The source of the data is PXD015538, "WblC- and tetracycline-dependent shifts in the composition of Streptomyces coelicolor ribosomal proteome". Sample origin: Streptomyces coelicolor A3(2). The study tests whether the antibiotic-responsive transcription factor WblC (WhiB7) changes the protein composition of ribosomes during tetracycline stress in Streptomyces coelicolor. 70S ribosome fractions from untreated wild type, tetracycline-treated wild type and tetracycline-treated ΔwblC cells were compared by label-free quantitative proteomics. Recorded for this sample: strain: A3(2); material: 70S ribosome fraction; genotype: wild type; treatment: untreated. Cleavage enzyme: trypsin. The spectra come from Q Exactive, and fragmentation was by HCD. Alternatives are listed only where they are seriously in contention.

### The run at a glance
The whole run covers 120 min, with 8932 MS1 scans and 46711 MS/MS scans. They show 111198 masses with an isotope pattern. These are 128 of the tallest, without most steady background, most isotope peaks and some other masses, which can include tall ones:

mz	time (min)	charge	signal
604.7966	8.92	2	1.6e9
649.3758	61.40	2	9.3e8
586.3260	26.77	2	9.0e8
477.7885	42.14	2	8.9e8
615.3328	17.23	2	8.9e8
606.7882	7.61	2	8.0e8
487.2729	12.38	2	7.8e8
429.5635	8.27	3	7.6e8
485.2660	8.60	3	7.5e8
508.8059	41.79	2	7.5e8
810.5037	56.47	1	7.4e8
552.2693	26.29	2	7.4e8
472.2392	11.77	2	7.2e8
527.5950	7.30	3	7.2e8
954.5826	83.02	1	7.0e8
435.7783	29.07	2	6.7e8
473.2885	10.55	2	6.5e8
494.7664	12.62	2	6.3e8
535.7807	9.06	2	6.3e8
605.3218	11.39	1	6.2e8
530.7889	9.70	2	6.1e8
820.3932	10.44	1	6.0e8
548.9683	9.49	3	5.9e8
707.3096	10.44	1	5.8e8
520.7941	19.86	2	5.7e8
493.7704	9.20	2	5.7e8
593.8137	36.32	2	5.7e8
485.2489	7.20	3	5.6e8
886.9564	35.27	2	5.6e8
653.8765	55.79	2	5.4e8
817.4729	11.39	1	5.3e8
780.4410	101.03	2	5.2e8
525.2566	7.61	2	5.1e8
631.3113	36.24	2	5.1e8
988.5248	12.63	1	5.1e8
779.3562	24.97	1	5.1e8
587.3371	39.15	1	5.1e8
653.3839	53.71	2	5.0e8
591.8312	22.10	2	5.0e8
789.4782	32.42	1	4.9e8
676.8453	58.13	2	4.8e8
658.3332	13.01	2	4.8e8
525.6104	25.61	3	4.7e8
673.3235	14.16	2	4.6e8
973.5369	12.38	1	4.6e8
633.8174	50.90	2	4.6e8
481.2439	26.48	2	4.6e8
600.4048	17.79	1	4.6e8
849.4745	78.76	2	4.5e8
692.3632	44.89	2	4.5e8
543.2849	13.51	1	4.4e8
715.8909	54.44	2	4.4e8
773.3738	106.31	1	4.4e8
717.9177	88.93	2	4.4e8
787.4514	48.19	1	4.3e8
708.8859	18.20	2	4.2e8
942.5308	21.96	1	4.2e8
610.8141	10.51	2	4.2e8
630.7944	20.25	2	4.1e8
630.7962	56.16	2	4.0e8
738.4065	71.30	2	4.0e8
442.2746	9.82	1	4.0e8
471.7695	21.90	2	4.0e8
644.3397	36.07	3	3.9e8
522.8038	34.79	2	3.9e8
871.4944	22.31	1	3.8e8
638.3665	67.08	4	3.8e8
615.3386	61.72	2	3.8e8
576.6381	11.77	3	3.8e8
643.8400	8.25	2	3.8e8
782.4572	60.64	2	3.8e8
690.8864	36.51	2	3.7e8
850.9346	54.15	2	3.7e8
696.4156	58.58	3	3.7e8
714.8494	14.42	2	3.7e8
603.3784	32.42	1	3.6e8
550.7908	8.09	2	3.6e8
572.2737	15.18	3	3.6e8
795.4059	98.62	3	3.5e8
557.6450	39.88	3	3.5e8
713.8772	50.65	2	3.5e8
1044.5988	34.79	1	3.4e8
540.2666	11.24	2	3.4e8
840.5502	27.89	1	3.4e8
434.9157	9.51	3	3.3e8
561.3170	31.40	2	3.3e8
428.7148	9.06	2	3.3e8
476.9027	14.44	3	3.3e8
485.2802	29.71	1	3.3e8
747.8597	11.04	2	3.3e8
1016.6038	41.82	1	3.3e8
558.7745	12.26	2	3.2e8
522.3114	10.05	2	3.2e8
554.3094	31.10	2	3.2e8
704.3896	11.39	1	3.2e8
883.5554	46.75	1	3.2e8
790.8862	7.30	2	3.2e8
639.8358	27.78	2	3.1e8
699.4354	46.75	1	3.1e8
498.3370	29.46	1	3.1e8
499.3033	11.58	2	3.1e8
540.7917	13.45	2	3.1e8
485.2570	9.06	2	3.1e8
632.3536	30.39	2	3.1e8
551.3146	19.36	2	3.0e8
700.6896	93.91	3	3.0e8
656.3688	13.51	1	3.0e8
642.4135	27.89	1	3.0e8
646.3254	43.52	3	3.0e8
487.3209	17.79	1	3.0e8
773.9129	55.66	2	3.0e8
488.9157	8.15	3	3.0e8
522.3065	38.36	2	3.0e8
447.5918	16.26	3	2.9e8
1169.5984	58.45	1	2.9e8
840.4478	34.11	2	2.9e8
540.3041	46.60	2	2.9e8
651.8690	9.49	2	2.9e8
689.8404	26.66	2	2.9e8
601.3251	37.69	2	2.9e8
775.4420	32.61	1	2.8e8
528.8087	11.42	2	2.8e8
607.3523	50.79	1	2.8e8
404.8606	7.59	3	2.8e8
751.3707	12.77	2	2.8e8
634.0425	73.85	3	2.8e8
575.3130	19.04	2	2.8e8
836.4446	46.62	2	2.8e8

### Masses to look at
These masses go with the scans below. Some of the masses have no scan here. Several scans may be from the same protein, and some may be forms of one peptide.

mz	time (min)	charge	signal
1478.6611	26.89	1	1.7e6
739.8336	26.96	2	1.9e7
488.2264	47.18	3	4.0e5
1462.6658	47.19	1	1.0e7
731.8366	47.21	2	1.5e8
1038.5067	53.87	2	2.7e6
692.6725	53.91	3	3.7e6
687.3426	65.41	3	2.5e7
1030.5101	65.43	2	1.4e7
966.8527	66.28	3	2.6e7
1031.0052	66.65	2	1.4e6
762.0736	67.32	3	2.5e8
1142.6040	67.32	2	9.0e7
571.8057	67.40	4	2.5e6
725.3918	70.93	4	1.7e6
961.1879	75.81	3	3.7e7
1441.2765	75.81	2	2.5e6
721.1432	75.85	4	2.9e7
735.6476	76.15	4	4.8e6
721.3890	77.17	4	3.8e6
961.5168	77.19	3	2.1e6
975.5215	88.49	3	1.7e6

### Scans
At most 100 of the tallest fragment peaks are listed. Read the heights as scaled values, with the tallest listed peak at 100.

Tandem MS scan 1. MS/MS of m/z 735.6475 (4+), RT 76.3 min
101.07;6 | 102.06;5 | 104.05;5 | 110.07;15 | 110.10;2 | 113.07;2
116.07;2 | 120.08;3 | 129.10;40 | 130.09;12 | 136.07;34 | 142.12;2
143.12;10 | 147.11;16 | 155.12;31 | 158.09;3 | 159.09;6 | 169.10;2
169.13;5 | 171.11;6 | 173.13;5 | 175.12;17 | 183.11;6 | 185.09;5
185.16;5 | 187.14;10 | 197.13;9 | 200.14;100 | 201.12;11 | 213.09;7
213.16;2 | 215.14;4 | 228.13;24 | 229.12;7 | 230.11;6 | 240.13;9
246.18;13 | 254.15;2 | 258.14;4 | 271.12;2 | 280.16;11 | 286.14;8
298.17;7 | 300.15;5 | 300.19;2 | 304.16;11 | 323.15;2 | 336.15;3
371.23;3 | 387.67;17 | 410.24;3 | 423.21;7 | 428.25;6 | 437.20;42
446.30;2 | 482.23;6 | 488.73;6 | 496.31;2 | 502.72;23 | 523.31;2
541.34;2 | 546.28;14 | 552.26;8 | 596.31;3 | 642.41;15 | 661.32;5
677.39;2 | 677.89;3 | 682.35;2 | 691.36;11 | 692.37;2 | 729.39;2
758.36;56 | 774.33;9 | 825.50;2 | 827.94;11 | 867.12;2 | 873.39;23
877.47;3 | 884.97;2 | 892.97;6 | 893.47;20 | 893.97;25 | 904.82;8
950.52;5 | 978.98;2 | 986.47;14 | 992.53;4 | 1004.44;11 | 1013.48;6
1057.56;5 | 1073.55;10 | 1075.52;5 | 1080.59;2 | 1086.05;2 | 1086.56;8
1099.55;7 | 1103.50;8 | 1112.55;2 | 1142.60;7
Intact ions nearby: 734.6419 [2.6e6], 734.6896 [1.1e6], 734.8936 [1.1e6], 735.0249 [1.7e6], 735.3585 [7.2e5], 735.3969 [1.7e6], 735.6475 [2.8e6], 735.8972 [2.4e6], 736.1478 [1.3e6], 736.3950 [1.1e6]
Annotated peaks: y(1) 147.11, y(2) 246.18, y(3)++ 173.13, y(4) 446.30, y(6) 642.41, y(12)++ 677.39, y(14)++ 827.94, y(15)++ 877.47, y(22)+++ 867.12, b(2) 171.11, y(1)-H2O 129.10, y(1)-NH3 130.09, y(4)-NH3++ 215.14, a(2) 143.12, immonium Q 101.07, immonium E 102.06, immonium M 104.05, immonium W 159.09, y(12)++ M+1 677.89
Best match: GILGEK[+42.0106]LGM[+15.9949]TQVWDENNRVVPVTVVK
Conf.: strong
Protein: Large ribosomal subunit protein uL3 (rplC, Q9L0E0)

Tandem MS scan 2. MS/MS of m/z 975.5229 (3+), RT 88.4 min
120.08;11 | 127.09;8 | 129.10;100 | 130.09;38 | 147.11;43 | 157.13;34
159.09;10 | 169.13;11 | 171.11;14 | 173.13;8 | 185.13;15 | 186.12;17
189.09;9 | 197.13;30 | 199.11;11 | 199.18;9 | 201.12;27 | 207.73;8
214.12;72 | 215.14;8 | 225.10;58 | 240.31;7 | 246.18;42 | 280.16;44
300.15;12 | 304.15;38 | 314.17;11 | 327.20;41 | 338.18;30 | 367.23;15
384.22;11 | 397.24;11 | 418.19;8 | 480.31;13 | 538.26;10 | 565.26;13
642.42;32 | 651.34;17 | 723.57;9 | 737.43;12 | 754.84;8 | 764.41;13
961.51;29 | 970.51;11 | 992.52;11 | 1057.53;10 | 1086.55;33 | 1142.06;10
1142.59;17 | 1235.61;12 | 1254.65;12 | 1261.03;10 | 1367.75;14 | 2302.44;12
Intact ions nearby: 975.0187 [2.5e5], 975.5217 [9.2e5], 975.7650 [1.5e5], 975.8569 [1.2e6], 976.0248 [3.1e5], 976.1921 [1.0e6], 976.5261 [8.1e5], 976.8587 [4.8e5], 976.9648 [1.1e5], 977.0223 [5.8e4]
Annotated peaks: y(1) 147.11, y(2) 246.18, y(3)++ 173.13, y(6) 642.42, y(18)++ 1057.53, y(20)++ 1142.59, b(2) 214.12, b(3) 327.20, b(4) 384.22, b(20)++ 1142.06, y(1)-H2O 129.10, y(1)-NH3 130.09, y(4)-NH3++ 215.14, a(2) 186.12, int(LGE) 300.15, int(VPVT) 397.24, immonium W 159.09
Best match: [+43.0058]-GILGEKLGMTQVWDENNRVVPVTVVK
Conf.: weak
Protein: Large ribosomal subunit protein uL3 (rplC, Q9L0E0), if the peptide is right

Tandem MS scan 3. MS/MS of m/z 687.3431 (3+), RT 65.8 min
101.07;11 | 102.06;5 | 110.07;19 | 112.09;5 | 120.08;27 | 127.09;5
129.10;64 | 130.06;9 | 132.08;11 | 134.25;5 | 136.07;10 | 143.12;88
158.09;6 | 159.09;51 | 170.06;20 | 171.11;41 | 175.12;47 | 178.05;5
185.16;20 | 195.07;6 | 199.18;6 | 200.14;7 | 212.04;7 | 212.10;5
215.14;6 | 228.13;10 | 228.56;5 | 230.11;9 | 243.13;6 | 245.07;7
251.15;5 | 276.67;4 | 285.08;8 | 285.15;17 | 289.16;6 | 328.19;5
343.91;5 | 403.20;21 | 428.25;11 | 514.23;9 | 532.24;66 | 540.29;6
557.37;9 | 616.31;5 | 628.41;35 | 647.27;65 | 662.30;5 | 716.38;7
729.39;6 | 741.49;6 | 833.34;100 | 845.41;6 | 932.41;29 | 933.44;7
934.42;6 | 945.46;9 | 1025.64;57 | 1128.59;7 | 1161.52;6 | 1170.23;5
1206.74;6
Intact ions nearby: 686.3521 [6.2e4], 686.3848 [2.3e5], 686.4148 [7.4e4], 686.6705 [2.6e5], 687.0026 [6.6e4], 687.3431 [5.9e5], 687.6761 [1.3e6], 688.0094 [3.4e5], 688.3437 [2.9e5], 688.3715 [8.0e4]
Annotated peaks: y(1) 175.12, y(2) 289.16, y(3) 403.20, y(4) 532.24, y(5) 647.27, y(6) 833.34, y(7) 932.41, y(9) 1161.52, y(16)++ 945.46, b(2) 171.11, b(11) 1128.59, y(1)-NH3 158.09, y(4)-H2O 514.23, a(2) 143.12, int(QV-CO) 200.14, int(TQ-H2O) 212.10, int(QV) 228.13, int(TQ) 230.11, int(DE) 245.07, int(LGEK) 428.25, immonium Q 101.07, immonium E 102.06, immonium R-NH3 112.09, immonium W 159.09
Best match: GILGEKLGMTQVWDENNR
Conf.: very strong
Protein: Large ribosomal subunit protein uL3 (rplC, Q9L0E0)

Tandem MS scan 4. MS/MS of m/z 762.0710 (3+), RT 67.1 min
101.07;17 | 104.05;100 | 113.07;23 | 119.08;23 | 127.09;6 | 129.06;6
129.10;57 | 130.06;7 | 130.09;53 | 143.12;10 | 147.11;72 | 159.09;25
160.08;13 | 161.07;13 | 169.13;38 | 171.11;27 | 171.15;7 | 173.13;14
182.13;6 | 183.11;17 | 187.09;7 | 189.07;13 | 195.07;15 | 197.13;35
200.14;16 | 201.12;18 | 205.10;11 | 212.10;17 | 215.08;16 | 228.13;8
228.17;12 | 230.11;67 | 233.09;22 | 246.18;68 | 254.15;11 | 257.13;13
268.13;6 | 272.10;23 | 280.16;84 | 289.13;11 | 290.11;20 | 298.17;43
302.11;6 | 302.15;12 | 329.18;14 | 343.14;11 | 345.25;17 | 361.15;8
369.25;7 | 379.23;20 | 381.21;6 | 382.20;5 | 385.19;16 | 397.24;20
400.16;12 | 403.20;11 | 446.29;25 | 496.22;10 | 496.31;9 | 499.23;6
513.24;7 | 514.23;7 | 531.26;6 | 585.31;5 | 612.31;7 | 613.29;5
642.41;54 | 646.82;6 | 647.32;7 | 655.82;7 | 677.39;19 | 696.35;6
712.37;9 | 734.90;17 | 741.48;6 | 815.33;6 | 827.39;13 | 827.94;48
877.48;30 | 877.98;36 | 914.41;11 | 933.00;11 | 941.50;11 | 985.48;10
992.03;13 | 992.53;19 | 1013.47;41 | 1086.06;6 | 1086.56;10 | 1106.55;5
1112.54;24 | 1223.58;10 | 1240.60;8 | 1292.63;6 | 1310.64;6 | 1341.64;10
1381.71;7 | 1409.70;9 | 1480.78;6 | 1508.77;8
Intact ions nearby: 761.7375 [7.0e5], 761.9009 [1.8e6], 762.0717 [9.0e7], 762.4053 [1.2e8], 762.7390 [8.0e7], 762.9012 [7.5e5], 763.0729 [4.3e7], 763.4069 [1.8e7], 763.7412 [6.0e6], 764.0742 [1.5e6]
Against scan 1, this peptide measures about 655.37 Da lighter. Recurring here: scan 1's y(1), y(2), y(3)++, y(4), y(6), y(12)++, y(14)++ and y(15)++.
Annotated peaks: y(1) 147.11, y(2) 246.18, y(3) 345.25, y(3)++ 173.13, y(4) 446.29, y(6) 642.41, y(7) 741.48, y(12)++ 677.39, y(13)++ 734.90, y(14)++ 827.94, y(15)++ 877.48, y(16)++ 941.50, y(17)++ 992.03, y(19)++ 1086.06, b(2) 171.11, b(3) 302.15, b(4) 403.20, b(5) 531.26, y(1)-H2O 129.10, y(1)-NH3 130.09, y(2)-H2O 228.17, y(16)-NH3++ 933.00, b(4)-H2O 385.19, b(5)-H2O 513.24, b(6)-H2O 612.31, b(6)-NH3 613.29, b(8)-NH3 914.41, a(2) 143.12, int(GMT-H2O) 272.10, int(PVT-H2O) 280.16, int(GMT) 290.11, int(PVT) 298.17, int(TQV) 329.18, int(MTQ-H2O) 343.14, int(MTQ) 361.15, int(VPVT) 397.24, int(PVTVV) 496.31, int(ENNR) 514.23, immonium Q 101.07, immonium M 104.05, immonium W 159.09, y(15)++ M+1 877.98, y(17)++ M+1 992.53, y(19)++ M+1 1086.56
Best match: LGMTQVWDENNRVVPVTVVK
Conf.: very strong
Protein: Large ribosomal subunit protein uL3 (rplC, Q9L0E0)

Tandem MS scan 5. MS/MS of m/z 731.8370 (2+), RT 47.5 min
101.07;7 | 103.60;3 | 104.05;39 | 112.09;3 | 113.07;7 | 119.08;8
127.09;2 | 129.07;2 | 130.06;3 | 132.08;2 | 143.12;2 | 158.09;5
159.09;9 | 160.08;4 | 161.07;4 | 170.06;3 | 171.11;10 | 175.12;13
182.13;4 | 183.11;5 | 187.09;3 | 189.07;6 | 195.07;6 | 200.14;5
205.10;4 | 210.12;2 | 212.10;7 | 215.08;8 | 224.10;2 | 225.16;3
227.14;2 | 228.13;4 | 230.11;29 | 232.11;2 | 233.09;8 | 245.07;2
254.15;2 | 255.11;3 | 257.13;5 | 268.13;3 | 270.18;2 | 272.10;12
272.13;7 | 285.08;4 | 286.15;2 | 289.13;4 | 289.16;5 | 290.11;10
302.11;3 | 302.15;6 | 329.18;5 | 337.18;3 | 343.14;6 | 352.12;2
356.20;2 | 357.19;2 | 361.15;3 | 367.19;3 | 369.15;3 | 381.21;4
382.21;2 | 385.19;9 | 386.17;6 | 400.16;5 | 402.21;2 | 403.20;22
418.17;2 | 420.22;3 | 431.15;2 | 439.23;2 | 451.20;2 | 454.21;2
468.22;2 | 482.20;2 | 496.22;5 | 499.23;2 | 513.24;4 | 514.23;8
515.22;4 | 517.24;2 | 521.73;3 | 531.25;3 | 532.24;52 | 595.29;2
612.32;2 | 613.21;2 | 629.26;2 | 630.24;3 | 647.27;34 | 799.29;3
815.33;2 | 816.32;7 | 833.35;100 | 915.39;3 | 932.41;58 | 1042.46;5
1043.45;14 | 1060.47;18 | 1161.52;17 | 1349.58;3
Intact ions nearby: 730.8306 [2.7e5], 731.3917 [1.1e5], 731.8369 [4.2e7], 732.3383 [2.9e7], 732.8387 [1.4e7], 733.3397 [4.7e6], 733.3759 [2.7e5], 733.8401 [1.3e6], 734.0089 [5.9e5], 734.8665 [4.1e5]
Against scan 3, this peptide measures about 597.35 Da lighter. The peaks in common include scan 3's y(1), y(2), y(4), y(5), y(6), y(7) and y(9).
Annotated peaks: y(1) 175.12, y(2) 289.16, y(4) 532.24, y(5) 647.27, y(6) 833.35, y(7) 932.41, y(9) 1161.52, y(11) 1349.58, b(2) 171.11, b(3) 302.15, b(4) 403.20, b(5) 531.25, b(9) 1060.47, y(1)-NH3 158.09, y(2)-NH3 272.13, y(3)-NH3 386.17, y(4)-NH3 515.22, y(5)-H2O 629.26, y(5)-NH3 630.24, y(6)-H2O 815.33, y(6)-NH3 816.32, y(7)-NH3 915.39, y(8)-H2O++ 521.73, b(4)-H2O 385.19, b(5)-H2O 513.24, b(5)-NH3 514.23, b(6)-H2O 612.32, b(9)-H2O 1042.46, b(9)-NH3 1043.45, a(2) 143.12, int(GM-CO) 161.07, int(GM) 189.07, int(QV-CO) 200.14, int(MT-CO) 205.10, int(TQ-H2O) 212.10, int(MT-H2O) 215.08, int(QV) 228.13, int(TQ) 230.11, int(MT) 233.09, int(DE) 245.07, int(GMT-H2O) 272.10, int(VW) 286.15, int(GMT) 290.11, int(WD) 302.11, int(TQV) 329.18, int(MTQ-H2O) 343.14, int(MTQ) 361.15, int(GMTQ) 418.17, int(WDE) 431.15, immonium Q 101.07, immonium M 104.05, immonium R-NH3 112.09, immonium W 159.09
Best match: LGMTQVWDENNR
Conf.: very strong
Protein: Large ribosomal subunit protein uL3 (rplC, Q9L0E0)

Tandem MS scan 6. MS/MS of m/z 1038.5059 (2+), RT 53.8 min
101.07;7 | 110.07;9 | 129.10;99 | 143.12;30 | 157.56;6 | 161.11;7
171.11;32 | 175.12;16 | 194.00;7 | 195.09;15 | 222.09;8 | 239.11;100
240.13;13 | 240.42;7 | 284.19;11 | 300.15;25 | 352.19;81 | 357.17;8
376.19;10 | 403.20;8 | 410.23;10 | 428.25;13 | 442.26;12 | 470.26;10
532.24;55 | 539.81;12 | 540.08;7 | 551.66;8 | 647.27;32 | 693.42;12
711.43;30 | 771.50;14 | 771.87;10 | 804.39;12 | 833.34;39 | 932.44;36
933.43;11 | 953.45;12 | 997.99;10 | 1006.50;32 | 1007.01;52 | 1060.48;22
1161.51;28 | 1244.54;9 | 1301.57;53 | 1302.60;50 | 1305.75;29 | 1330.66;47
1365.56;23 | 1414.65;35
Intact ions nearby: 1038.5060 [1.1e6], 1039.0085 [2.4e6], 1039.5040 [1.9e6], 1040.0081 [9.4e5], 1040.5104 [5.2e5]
Compared with scan 3, this peptide measures about 15.99 Da heavier. The peaks in common include that scan's b(2), y(1), y(3), y(4), y(5), y(6) and y(9). Shifted by that mass, divided by the ion's charge: that scan's y(16)++ to 953.45.
Annotated peaks: y(1) 175.12, y(3) 403.20, y(4) 532.24, y(5) 647.27, y(6) 833.34, y(8) 1060.48, y(9) 1161.51, y(11) 1365.56, y(16)++ 953.45, b(2) 171.11, b(3) 284.19, b(5) 470.26, b(7) 711.43, y(11)-CH4SO 1301.57, b(7)-H2O 693.42, a(2) 143.12, a(5) 442.26, precursor-CH4SO++ 1006.50, int(LGE) 300.15, int(LGEK) 428.25, immonium Q 101.07, precursor-CH4SO++ M+1 1007.01
Best match: GILGEKLGM[+15.9949]TQVWDENNR
Conf.: very strong
Protein: Large ribosomal subunit protein uL3 (rplC, Q9L0E0)

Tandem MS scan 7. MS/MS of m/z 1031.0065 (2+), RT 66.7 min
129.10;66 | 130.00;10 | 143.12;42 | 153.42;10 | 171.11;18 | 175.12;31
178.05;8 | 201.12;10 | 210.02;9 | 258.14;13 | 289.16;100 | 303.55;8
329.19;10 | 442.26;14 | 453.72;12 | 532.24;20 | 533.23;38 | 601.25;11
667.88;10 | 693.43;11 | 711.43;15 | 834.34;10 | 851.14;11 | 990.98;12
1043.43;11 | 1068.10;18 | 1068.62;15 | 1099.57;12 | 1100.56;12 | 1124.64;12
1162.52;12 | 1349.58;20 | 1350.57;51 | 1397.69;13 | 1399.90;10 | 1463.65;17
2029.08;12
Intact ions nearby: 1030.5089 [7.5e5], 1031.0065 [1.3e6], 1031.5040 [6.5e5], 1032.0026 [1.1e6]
Against scan 3, this peptide measures about 0.99 Da heavier. Recurring here: scan 3's b(2), y(1) and y(2). Moved by the same mass: scan 3's y(4) to 533.23, y(6) to 834.34.
Annotated peaks: y(1) 175.12, y(2) 289.16, y(4) 533.23, y(6) 834.34, y(11) 1350.57, y(12) 1463.65, b(2) 171.11, b(7) 711.43, b(7)-H2O 693.43, a(2) 143.12, int(EK) 258.14
Best match: GILGEKLGMTQVWDEN[+0.9840]NR
Conf.: strong
Protein: Large ribosomal subunit protein uL3 (rplC, Q9L0E0)

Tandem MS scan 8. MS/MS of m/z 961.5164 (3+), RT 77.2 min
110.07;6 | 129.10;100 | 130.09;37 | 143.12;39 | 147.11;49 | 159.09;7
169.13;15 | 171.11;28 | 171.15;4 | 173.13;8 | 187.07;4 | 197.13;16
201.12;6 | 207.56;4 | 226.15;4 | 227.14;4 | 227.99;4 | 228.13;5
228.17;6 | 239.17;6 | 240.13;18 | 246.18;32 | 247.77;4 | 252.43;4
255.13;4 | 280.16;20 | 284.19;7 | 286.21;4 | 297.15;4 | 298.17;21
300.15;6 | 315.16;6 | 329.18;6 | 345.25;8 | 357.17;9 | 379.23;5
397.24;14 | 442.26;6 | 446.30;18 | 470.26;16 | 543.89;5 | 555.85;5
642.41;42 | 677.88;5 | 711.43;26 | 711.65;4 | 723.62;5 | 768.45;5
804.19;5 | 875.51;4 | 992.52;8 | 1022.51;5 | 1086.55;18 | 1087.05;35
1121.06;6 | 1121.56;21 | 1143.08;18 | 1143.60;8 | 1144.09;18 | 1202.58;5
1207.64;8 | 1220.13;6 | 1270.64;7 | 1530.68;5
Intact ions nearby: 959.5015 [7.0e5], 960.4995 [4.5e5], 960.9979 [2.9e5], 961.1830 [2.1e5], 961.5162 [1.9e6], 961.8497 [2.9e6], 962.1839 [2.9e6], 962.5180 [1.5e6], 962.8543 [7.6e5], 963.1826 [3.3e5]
Against scan 4, this peptide measures about 598.34 Da heavier. The peaks in common include that scan's y(1), y(2), y(3), y(3)++, y(4) and y(6).
Annotated peaks: y(1) 147.11, y(2) 246.18, y(3) 345.25, y(3)++ 173.13, y(4) 446.30, y(6) 642.41, y(10)++ 555.85, y(12)++ 677.88, y(17)++ 992.52, y(19)++ 1086.55, y(20)++ 1143.08, b(2) 171.11, b(3) 284.19, b(5) 470.26, b(7) 711.43, b(8) 768.45, b(20)++ 1121.06, y(1)-H2O 129.10, y(1)-NH3 130.09, y(2)-H2O 228.17, a(2) 143.12, int(VP-CO) 169.13, int(GE) 187.07, int(VP) 197.13, int(VT) 201.12, int(QV) 228.13, int(PVT-H2O) 280.16, int(GEK-H2O) 297.15, int(PVT) 298.17, int(LGE) 300.15, int(GEK) 315.16, int(TQV) 329.18, int(VPVT) 397.24, immonium W 159.09, y(19)++ M+1 1087.05
Best match: GILGEKLGMTQVWDEN[+0.9840]NRVVPVTVVK
Conf.: moderate
Lower-ranked matches: GILGEKLGMTQVWDENN[+0.9840]RVVPVTVVK (very weak); GILGEKLGMTQ[+0.9840]VWDENNRVVPVTVVK (very weak)
The fragments leave the site open.
Protein: Large ribosomal subunit protein uL3 (rplC, Q9L0E0)

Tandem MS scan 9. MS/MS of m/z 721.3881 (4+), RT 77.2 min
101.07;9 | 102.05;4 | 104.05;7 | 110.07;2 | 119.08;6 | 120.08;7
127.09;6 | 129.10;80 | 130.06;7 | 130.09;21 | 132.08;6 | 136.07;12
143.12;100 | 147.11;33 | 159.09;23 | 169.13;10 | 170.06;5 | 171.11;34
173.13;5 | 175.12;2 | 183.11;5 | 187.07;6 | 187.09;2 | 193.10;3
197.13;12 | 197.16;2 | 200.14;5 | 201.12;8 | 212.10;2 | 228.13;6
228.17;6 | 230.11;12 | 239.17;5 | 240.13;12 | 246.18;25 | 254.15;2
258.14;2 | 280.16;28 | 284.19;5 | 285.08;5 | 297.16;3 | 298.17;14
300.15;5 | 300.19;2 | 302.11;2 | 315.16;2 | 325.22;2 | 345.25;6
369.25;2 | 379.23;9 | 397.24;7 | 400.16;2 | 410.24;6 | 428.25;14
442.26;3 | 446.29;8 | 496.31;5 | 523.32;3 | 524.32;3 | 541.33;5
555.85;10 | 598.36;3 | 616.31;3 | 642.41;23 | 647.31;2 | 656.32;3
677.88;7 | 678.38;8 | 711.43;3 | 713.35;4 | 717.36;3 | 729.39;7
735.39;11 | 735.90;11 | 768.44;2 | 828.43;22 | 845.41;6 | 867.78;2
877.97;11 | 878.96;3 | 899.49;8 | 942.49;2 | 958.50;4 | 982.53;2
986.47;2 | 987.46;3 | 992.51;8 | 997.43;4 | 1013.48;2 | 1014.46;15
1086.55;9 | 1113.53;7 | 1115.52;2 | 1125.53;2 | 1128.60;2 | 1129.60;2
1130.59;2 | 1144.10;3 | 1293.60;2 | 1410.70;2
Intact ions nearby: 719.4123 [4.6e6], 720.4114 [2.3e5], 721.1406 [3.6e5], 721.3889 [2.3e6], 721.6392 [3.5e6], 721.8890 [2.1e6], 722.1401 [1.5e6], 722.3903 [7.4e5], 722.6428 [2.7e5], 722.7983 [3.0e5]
Against scan 4, the neutral mass is about 598.33 Da heavier. Recurring here: scan 4's y(1), y(2), y(3), y(3)++, y(4) and y(6).
Annotated peaks: y(1) 147.11, y(2) 246.18, y(3) 345.25, y(3)++ 173.13, y(4) 446.29, y(6) 642.41, y(10)++ 555.85, y(12)++ 677.88, y(13)++ 735.39, y(14)++ 828.43, y(15)++ 877.97, y(17)++ 992.51, y(19)++ 1086.55, b(2) 171.11, b(3) 284.19, b(6) 598.36, b(7) 711.43, b(9) 899.49, b(11) 1128.60, y(1)-H2O 129.10, y(1)-NH3 130.09, y(2)-H2O 228.17, b(10)-H2O 982.53, b(18)-NH3++ 1013.48, a(2) 143.12, int(VP-CO) 169.13, int(VT-H2O) 183.11, int(GE) 187.07, int(VP) 197.13, int(QV-CO) 200.14, int(VT) 201.12, int(TQ-H2O) 212.10, int(QV) 228.13, int(TQ) 230.11, int(PVT-H2O) 280.16, int(GEK-H2O) 297.16, int(PVT) 298.17, int(LGE) 300.15, int(VTV) 300.19, int(WD) 302.11, int(GEK) 315.16, int(VPVT) 397.24, int(LGEK) 428.25, int(PVTVV) 496.31, immonium Q 101.07, immonium E 102.05, immonium M 104.05, immonium W 159.09, y(12)++ M+1 678.38, y(13)++ M+1 735.90, b(11) M+1 1129.60
Best match: GILGEKLGMTQVWDEN[+0.9840]NRVVPVTVVK
Conf.: strong
Lower-ranked matches: GILGEKLGMTQVWDENN[+0.9840]RVVPVTVVK (very weak)
The fragments leave the site open.
Protein: Large ribosomal subunit protein uL3 (rplC, Q9L0E0)

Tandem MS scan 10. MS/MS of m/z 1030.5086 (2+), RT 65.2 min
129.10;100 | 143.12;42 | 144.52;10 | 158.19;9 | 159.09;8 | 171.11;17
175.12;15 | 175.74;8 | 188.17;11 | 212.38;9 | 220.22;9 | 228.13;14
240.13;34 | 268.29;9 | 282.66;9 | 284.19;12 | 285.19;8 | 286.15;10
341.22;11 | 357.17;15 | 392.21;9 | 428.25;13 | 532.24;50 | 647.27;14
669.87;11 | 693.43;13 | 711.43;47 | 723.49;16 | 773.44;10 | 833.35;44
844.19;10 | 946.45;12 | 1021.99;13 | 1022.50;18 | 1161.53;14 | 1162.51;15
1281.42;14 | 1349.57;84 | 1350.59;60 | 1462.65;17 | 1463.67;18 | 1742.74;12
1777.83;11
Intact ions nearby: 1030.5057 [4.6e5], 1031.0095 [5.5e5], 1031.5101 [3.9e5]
Same neutral mass as scan 3, at another charge. Recurring here: scan 3's b(2), y(1), y(4), y(5), y(6) and y(9).
Annotated peaks: y(1) 175.12, y(4) 532.24, y(5) 647.27, y(6) 833.35, y(9) 1161.53, y(11) 1349.57, y(12) 1462.65, b(2) 171.11, b(3) 284.19, b(4) 341.22, b(7) 711.43, b(7)-H2O 693.43, a(2) 143.12, precursor-NH3++ 1021.99, int(QV) 228.13, int(VW) 286.15, int(LGEK) 428.25, immonium W 159.09, precursor-NH3++ M+1 1022.50
Best match: GILGEKLGMTQVWDENNR
Conf.: very strong
Protein: Large ribosomal subunit protein uL3 (rplC, Q9L0E0)

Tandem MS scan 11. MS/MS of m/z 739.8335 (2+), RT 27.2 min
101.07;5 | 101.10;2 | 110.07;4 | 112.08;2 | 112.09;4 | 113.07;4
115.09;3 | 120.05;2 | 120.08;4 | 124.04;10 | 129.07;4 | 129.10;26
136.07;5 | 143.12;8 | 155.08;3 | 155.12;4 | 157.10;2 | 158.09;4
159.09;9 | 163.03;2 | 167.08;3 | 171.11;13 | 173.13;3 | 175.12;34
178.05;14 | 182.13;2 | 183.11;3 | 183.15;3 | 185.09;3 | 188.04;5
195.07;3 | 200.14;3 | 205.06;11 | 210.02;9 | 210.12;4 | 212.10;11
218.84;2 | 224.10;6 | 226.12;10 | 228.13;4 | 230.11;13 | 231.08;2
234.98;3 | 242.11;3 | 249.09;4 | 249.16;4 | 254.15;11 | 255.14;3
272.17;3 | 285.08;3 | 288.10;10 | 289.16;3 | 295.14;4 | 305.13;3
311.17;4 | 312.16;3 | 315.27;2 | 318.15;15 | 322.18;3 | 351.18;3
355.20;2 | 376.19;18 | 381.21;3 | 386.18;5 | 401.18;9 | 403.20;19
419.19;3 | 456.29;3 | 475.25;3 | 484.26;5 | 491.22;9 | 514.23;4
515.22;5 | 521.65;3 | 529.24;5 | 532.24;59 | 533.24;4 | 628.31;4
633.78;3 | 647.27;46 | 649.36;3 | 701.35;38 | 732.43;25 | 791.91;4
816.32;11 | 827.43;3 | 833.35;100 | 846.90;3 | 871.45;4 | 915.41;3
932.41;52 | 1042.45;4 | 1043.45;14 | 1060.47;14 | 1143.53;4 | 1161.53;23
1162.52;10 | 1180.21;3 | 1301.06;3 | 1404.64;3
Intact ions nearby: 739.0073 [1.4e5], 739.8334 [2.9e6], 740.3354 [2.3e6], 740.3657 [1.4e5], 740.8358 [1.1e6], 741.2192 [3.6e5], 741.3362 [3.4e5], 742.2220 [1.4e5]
Against scan 5, the neutral mass is about 15.99 Da heavier. Recurring here: that scan's b(2), y(1), y(2), y(4), y(5), y(6), y(7) and y(9). Moved by the same mass: that scan's b(3) to 318.15, b(4) to 419.19.
Annotated peaks: y(1) 175.12, y(2) 289.16, y(3) 403.20, y(4) 532.24, y(5) 647.27, y(6) 833.35, y(7) 932.41, y(8) 1060.47, y(9) 1161.53, b(2) 171.11, b(3) 318.15, b(4) 419.19, y(1)-NH3 158.09, y(3)-NH3 386.18, y(4)-H2O 514.23, y(4)-NH3 515.22, y(6)-NH3 816.32, y(8)-NH3 1043.45, b(3)-CH4SO 254.15, b(4)-CH4SO 355.20, b(4)-H2O 401.18, b(5)-H2O 529.24, b(6)-H2O 628.31, a(2) 143.12, int(QV-CO) 200.14, int(GM[+15.9949]) 205.06, int(TQ-H2O) 212.10, int(QV) 228.13, int(TQ) 230.11, int(M[+15.9949]T-H2O) 231.08, int(M[+15.9949]T) 249.09, immonium Q 101.07, immonium R-NH3 112.09, immonium W 159.09
Best match: LGM[+15.9949]TQVWDENNR
Conf.: very strong
Protein: Large ribosomal subunit protein uL3 (rplC, Q9L0E0)

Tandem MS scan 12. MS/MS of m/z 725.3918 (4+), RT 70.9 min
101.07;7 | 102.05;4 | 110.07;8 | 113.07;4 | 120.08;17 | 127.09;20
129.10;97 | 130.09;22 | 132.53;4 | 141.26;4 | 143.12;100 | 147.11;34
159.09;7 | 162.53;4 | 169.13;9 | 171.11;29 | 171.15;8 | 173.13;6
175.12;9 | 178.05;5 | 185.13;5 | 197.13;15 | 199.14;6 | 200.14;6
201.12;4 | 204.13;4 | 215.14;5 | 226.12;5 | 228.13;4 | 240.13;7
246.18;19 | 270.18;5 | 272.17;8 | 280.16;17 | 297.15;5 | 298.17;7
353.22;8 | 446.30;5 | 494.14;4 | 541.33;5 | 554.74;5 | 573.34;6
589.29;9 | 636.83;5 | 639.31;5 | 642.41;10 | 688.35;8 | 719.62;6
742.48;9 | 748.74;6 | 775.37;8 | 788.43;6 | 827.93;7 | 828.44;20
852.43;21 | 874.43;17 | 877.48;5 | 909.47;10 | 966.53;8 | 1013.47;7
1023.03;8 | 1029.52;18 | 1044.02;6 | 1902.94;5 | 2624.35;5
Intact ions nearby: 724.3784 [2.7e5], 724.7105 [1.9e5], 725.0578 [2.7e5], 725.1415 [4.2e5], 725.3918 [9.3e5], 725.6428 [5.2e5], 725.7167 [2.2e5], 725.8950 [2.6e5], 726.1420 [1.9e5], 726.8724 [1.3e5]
Annotated peaks: y(1) 147.11, y(2) 246.18, y(3)++ 173.13, y(4) 446.30, y(6) 642.41, y(14)++ 827.93, y(15)++ 877.48, b(2) 171.11, b(18)++ 1029.52, y(1)-H2O 129.10, y(1)-NH3 130.09, y(4)-NH3++ 215.14, a(2) 143.12, int(PVT-H2O) 280.16, int(PVT) 298.17, immonium Q 101.07, immonium E 102.05, immonium W 159.09
Best match: GILGEKLGM[+15.9949]TQVWDENNRVVPVTVVK via the M+1 peak
Conf.: strong
Protein: Large ribosomal subunit protein uL3 (rplC, Q9L0E0)

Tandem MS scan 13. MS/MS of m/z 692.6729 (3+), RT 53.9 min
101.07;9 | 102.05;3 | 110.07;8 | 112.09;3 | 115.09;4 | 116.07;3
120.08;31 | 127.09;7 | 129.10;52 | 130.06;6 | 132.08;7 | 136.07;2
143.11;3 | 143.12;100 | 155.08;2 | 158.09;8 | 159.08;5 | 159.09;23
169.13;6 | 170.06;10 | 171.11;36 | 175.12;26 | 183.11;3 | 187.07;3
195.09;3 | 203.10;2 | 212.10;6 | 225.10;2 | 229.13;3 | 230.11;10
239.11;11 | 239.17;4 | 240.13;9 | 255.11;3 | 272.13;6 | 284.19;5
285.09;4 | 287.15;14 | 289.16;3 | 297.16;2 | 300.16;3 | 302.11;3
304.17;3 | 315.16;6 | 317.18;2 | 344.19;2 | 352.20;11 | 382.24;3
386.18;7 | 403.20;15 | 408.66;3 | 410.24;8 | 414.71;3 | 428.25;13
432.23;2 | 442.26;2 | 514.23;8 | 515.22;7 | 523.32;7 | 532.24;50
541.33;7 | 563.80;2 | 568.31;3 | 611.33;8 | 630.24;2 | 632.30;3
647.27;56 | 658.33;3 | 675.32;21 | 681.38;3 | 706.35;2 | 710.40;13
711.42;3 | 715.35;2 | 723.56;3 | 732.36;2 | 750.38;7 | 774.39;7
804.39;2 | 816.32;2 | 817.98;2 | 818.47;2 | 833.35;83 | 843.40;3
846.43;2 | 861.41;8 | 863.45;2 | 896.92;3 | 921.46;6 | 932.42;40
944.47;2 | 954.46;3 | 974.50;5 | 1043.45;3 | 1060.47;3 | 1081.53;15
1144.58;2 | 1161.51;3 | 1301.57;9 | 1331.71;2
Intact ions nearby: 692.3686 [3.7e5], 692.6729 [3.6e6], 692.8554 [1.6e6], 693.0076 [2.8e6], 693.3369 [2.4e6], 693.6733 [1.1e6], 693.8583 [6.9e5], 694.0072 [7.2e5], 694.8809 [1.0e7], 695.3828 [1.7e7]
Same neutral mass as scan 6, in a different charge state and at about the same time. Shared peaks include that scan's b(3), y(1), y(3), y(4), y(5), y(6), y(8) and y(9).
Annotated peaks: y(1) 175.12, y(2) 289.16, y(3) 403.20, y(4) 532.24, y(5) 647.27, y(6) 833.35, y(7) 932.42, y(8) 1060.47, y(9) 1161.51, y(15)++ 896.92, b(2) 171.11, b(3) 284.19, y(1)-NH3 158.09, y(2)-NH3 272.13, y(3)-NH3 386.18, y(4)-H2O 514.23, y(4)-NH3 515.22, y(5)-NH3 630.24, y(6)-NH3 816.32, y(6)-NH3++ 408.66, y(8)-NH3 1043.45, y(11)-CH4SO 1301.57, b(11)-H2O++ 563.80, a(2) 143.12, int(GE-CO) 159.08, int(GE) 187.07, int(TQ-H2O) 212.10, int(TQ) 230.11, int(GEK-H2O) 297.16, int(LGE) 300.16, int(WD) 302.11, int(GEK) 315.16, int(LGEK) 428.25, immonium Q 101.07, immonium E 102.05, immonium R-NH3 112.09, immonium W 159.09
Best match: GILGEKLGM[+15.9949]TQVWDENNR
Conf.: very strong
Protein: Large ribosomal subunit protein uL3 (rplC, Q9L0E0)

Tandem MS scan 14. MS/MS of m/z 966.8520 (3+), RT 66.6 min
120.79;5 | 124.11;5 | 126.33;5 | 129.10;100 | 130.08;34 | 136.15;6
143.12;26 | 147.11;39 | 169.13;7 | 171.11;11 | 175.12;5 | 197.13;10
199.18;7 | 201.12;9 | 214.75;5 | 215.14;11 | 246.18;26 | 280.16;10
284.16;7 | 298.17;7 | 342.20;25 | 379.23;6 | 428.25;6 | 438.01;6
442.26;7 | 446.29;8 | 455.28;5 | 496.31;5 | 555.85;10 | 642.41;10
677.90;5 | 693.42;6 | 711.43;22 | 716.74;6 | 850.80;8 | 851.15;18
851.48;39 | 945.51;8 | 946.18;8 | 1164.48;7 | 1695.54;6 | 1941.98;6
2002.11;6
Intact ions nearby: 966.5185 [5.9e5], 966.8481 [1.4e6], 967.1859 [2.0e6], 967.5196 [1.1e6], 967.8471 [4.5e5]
Annotated peaks: y(1) 147.11, y(2) 246.18, y(4) 446.29, y(6) 642.41, y(10)++ 555.85, b(2) 171.11, b(7) 711.43, y(1)-H2O 129.10, y(1)-NH3 130.08, y(4)-NH3++ 215.14, b(7)-H2O 693.42, a(2) 143.12, int(PVT-H2O) 280.16, int(PVT) 298.17, int(LGEK) 428.25, int(PVTVV) 496.31
Best match: GILGEKLGM[+15.9949]TQVWDENNRVVPVTVVK via the M+1 peak
Conf.: moderate
Lower-ranked matches: GILGEKLGMTQVW[+15.9949]DENNRVVPVTVVK via the M+1 peak (very weak)
The fragments leave the site open.
Protein: Large ribosomal subunit protein uL3 (rplC, Q9L0E0)

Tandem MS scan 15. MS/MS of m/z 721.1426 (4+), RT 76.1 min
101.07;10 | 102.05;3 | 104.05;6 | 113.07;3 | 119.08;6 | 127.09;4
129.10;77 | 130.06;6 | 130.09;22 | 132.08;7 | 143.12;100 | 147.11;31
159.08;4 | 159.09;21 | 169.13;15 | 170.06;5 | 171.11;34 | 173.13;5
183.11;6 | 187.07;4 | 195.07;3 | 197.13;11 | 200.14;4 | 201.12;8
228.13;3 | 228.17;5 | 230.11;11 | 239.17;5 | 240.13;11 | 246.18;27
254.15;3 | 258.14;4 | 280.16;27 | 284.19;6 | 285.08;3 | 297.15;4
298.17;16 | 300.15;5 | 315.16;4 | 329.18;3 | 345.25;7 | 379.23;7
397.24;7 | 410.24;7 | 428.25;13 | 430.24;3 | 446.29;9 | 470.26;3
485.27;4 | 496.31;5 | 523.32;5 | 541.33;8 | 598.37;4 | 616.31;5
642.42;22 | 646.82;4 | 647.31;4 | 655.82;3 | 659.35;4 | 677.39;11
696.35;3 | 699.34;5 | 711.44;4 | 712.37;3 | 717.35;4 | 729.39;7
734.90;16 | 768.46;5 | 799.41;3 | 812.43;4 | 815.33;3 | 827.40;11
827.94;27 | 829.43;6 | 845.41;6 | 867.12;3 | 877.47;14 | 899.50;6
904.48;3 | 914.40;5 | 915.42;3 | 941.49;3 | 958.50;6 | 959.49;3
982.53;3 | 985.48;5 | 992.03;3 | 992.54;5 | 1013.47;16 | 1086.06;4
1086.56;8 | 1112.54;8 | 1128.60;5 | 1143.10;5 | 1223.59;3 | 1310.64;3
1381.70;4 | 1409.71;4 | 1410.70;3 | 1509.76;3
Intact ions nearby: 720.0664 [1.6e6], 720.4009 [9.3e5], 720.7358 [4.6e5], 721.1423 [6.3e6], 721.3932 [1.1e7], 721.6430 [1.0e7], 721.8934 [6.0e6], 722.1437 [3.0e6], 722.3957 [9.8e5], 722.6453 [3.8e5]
Compared with scan 9, the neutral mass is about 0.98 Da lighter. Shared peaks include scan 9's b(9), b(11), y(1), y(2), y(3), y(3)++, y(4) and y(6). Moved by the same mass, divided by the ion's charge: scan 9's y(12)++ to 677.39, y(13)++ to 734.90, y(14)++ to 827.94, y(15)++ to 877.47, y(17)++ to 992.03.
Annotated peaks: y(1) 147.11, y(2) 246.18, y(3) 345.25, y(3)++ 173.13, y(4) 446.29, y(6) 642.42, y(12)++ 677.39, y(13)++ 734.90, y(14)++ 827.94, y(15)++ 877.47, y(17)++ 992.03, y(19)++ 1086.06, y(24)+++ 904.48, b(2) 171.11, b(3) 284.19, b(5) 470.26, b(7) 711.44, b(8) 768.46, b(9) 899.50, b(11) 1128.60, y(1)-H2O 129.10, y(1)-NH3 130.09, y(2)-H2O 228.17, b(10)-H2O 982.53, a(2) 143.12, int(GE-CO) 159.08, int(VP-CO) 169.13, int(VT-H2O) 183.11, int(GE) 187.07, int(VP) 197.13, int(QV-CO) 200.14, int(VT) 201.12, int(QV) 228.13, int(TQ) 230.11, int(PVT-H2O) 280.16, int(GEK-H2O) 297.15, int(PVT) 298.17, int(LGE) 300.15, int(GEK) 315.16, int(TQV) 329.18, int(VPVT) 397.24, int(LGEK) 428.25, int(KLGM) 430.24, int(PVTVV) 496.31, immonium Q 101.07, immonium E 102.05, immonium M 104.05, immonium W 159.09, y(17)++ M+1 992.54, y(19)++ M+1 1086.56
Best match: GILGEKLGMTQVWDENNRVVPVTVVK
Conf.: very strong
Protein: Large ribosomal subunit protein uL3 (rplC, Q9L0E0)

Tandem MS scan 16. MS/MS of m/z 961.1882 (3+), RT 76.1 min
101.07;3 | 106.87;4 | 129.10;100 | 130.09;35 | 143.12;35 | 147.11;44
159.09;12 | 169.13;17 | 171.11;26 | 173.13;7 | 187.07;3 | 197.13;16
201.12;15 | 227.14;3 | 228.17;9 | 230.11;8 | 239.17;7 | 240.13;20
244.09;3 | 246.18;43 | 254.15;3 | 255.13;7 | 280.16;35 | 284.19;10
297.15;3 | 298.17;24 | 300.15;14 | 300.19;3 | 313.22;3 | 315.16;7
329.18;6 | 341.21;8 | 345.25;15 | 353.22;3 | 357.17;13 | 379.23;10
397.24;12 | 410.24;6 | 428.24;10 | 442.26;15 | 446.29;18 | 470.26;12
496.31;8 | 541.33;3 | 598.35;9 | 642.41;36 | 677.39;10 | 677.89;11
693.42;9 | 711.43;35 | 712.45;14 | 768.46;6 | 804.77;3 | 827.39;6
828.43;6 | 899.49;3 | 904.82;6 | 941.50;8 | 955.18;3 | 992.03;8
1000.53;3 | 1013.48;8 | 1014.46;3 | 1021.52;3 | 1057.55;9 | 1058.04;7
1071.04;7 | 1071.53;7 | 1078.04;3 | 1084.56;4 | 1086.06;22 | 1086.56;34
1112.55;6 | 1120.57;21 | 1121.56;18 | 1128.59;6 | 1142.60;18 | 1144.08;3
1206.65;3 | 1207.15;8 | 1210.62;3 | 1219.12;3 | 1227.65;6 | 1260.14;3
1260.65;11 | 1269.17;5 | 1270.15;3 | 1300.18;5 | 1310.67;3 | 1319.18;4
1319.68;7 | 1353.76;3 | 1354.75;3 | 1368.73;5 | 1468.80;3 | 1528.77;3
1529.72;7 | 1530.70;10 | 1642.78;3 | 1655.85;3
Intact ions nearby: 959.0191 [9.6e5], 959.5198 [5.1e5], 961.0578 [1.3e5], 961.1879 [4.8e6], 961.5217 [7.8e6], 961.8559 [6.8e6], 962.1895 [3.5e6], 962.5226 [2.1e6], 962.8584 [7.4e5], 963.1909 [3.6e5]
The same neutral mass as scan 15, at another charge and at about the same time. Shared peaks include that scan's y(2), y(3), y(3)++, y(4), y(6), y(12)++, y(17)++ and y(19)++.
Annotated peaks: y(1) 147.11, y(2) 246.18, y(3) 345.25, y(3)++ 173.13, y(4) 446.29, y(6) 642.41, y(12) 1353.76, y(12)++ 677.39, y(13) 1468.80, y(16)++ 941.50, y(17)++ 992.03, y(18)++ 1057.55, y(19)++ 1086.06, y(20)++ 1142.60, y(21)++ 1206.65, b(2) 171.11, b(3) 284.19, b(4) 341.21, b(5) 470.26, b(6) 598.35, b(7) 711.43, b(8) 768.46, b(9) 899.49, b(10) 1000.53, b(11) 1128.59, b(12) 1227.65, b(14) 1528.77, b(18)++ 1021.52, b(19)++ 1071.04, b(20)++ 1120.57, b(23)++ 1269.17, y(1)-H2O 129.10, y(1)-NH3 130.09, y(2)-H2O 228.17, b(7)-H2O 693.42, b(12)-NH3 1210.62, b(23)-H2O++ 1260.14, b(23)-NH3++ 1260.65, a(2) 143.12, a(4) 313.22, a(5) 442.26, precursor-H2O+++ 955.18, int(VP-CO) 169.13, int(GE) 187.07, int(VP) 197.13, int(VT) 201.12, int(TQ) 230.11, int(EN) 244.09, int(PVT-H2O) 280.16, int(GEK-H2O) 297.15, int(PVT) 298.17, int(LGE) 300.15, int(GEK) 315.16, int(TQV) 329.18, int(VPVT) 397.24, int(LGEK) 428.24, int(PVTVV) 496.31, immonium Q 101.07, immonium W 159.09, y(12)++ M+1 677.89, y(19)++ M+1 1086.56, y(21)++ M+1 1207.15
Best match: GILGEKLGMTQVWDENNRVVPVTVVK
Conf.: very strong
Protein: Large ribosomal subunit protein uL3 (rplC, Q9L0E0)

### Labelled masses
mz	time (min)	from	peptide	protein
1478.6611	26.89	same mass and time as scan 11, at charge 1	LGM[+15.9949]TQVWDENNR	rplC
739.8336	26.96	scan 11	LGM[+15.9949]TQVWDENNR	rplC
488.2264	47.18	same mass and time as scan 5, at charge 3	LGMTQVWDENNR	rplC
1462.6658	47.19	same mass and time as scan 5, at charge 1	LGMTQVWDENNR	rplC
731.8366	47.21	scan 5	LGMTQVWDENNR	rplC
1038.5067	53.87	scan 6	GILGEKLGM[+15.9949]TQVWDENNR	rplC
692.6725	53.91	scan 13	GILGEKLGM[+15.9949]TQVWDENNR	rplC
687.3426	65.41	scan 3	GILGEKLGMTQVWDENNR	rplC
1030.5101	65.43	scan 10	GILGEKLGMTQVWDENNR	rplC
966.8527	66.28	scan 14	GILGEKLGM[+15.9949]TQVWDENNRVVPVTVVK via the M+1 peak (site uncertain)	rplC
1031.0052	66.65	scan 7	GILGEKLGMTQVWDEN[+0.9840]NR	rplC
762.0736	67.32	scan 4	LGMTQVWDENNRVVPVTVVK	rplC
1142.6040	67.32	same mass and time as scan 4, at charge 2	LGMTQVWDENNRVVPVTVVK	rplC
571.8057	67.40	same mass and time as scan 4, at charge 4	LGMTQVWDENNRVVPVTVVK	rplC
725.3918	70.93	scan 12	GILGEKLGM[+15.9949]TQVWDENNRVVPVTVVK via the M+1 peak	rplC
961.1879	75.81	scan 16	GILGEKLGMTQVWDENNRVVPVTVVK	rplC
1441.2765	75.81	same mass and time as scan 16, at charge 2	GILGEKLGMTQVWDENNRVVPVTVVK	rplC
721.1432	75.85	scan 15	GILGEKLGMTQVWDENNRVVPVTVVK	rplC
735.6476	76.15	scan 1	GILGEK[+42.0106]LGM[+15.9949]TQVWDENNRVVPVTVVK	rplC
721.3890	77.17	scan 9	GILGEKLGMTQVWDEN[+0.9840]NRVVPVTVVK (site uncertain)	rplC
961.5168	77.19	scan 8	GILGEKLGMTQVWDEN[+0.9840]NRVVPVTVVK (site uncertain)	rplC
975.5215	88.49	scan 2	[+43.0058]-GILGEKLGMTQVWDENNRVVPVTVVK (only a guess)	rplC, if the peptide is right

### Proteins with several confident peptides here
- Scans 1, 3, 4, 5, 6, 7, 8, 9, 10, 11, 12, 13, 14, 15 and 16: 4 peptides of Large ribosomal subunit protein uL3 (rplC, Q9L0E0). These scans cover residues 7-32 of its 214 residues. Scan 2 may belong here too.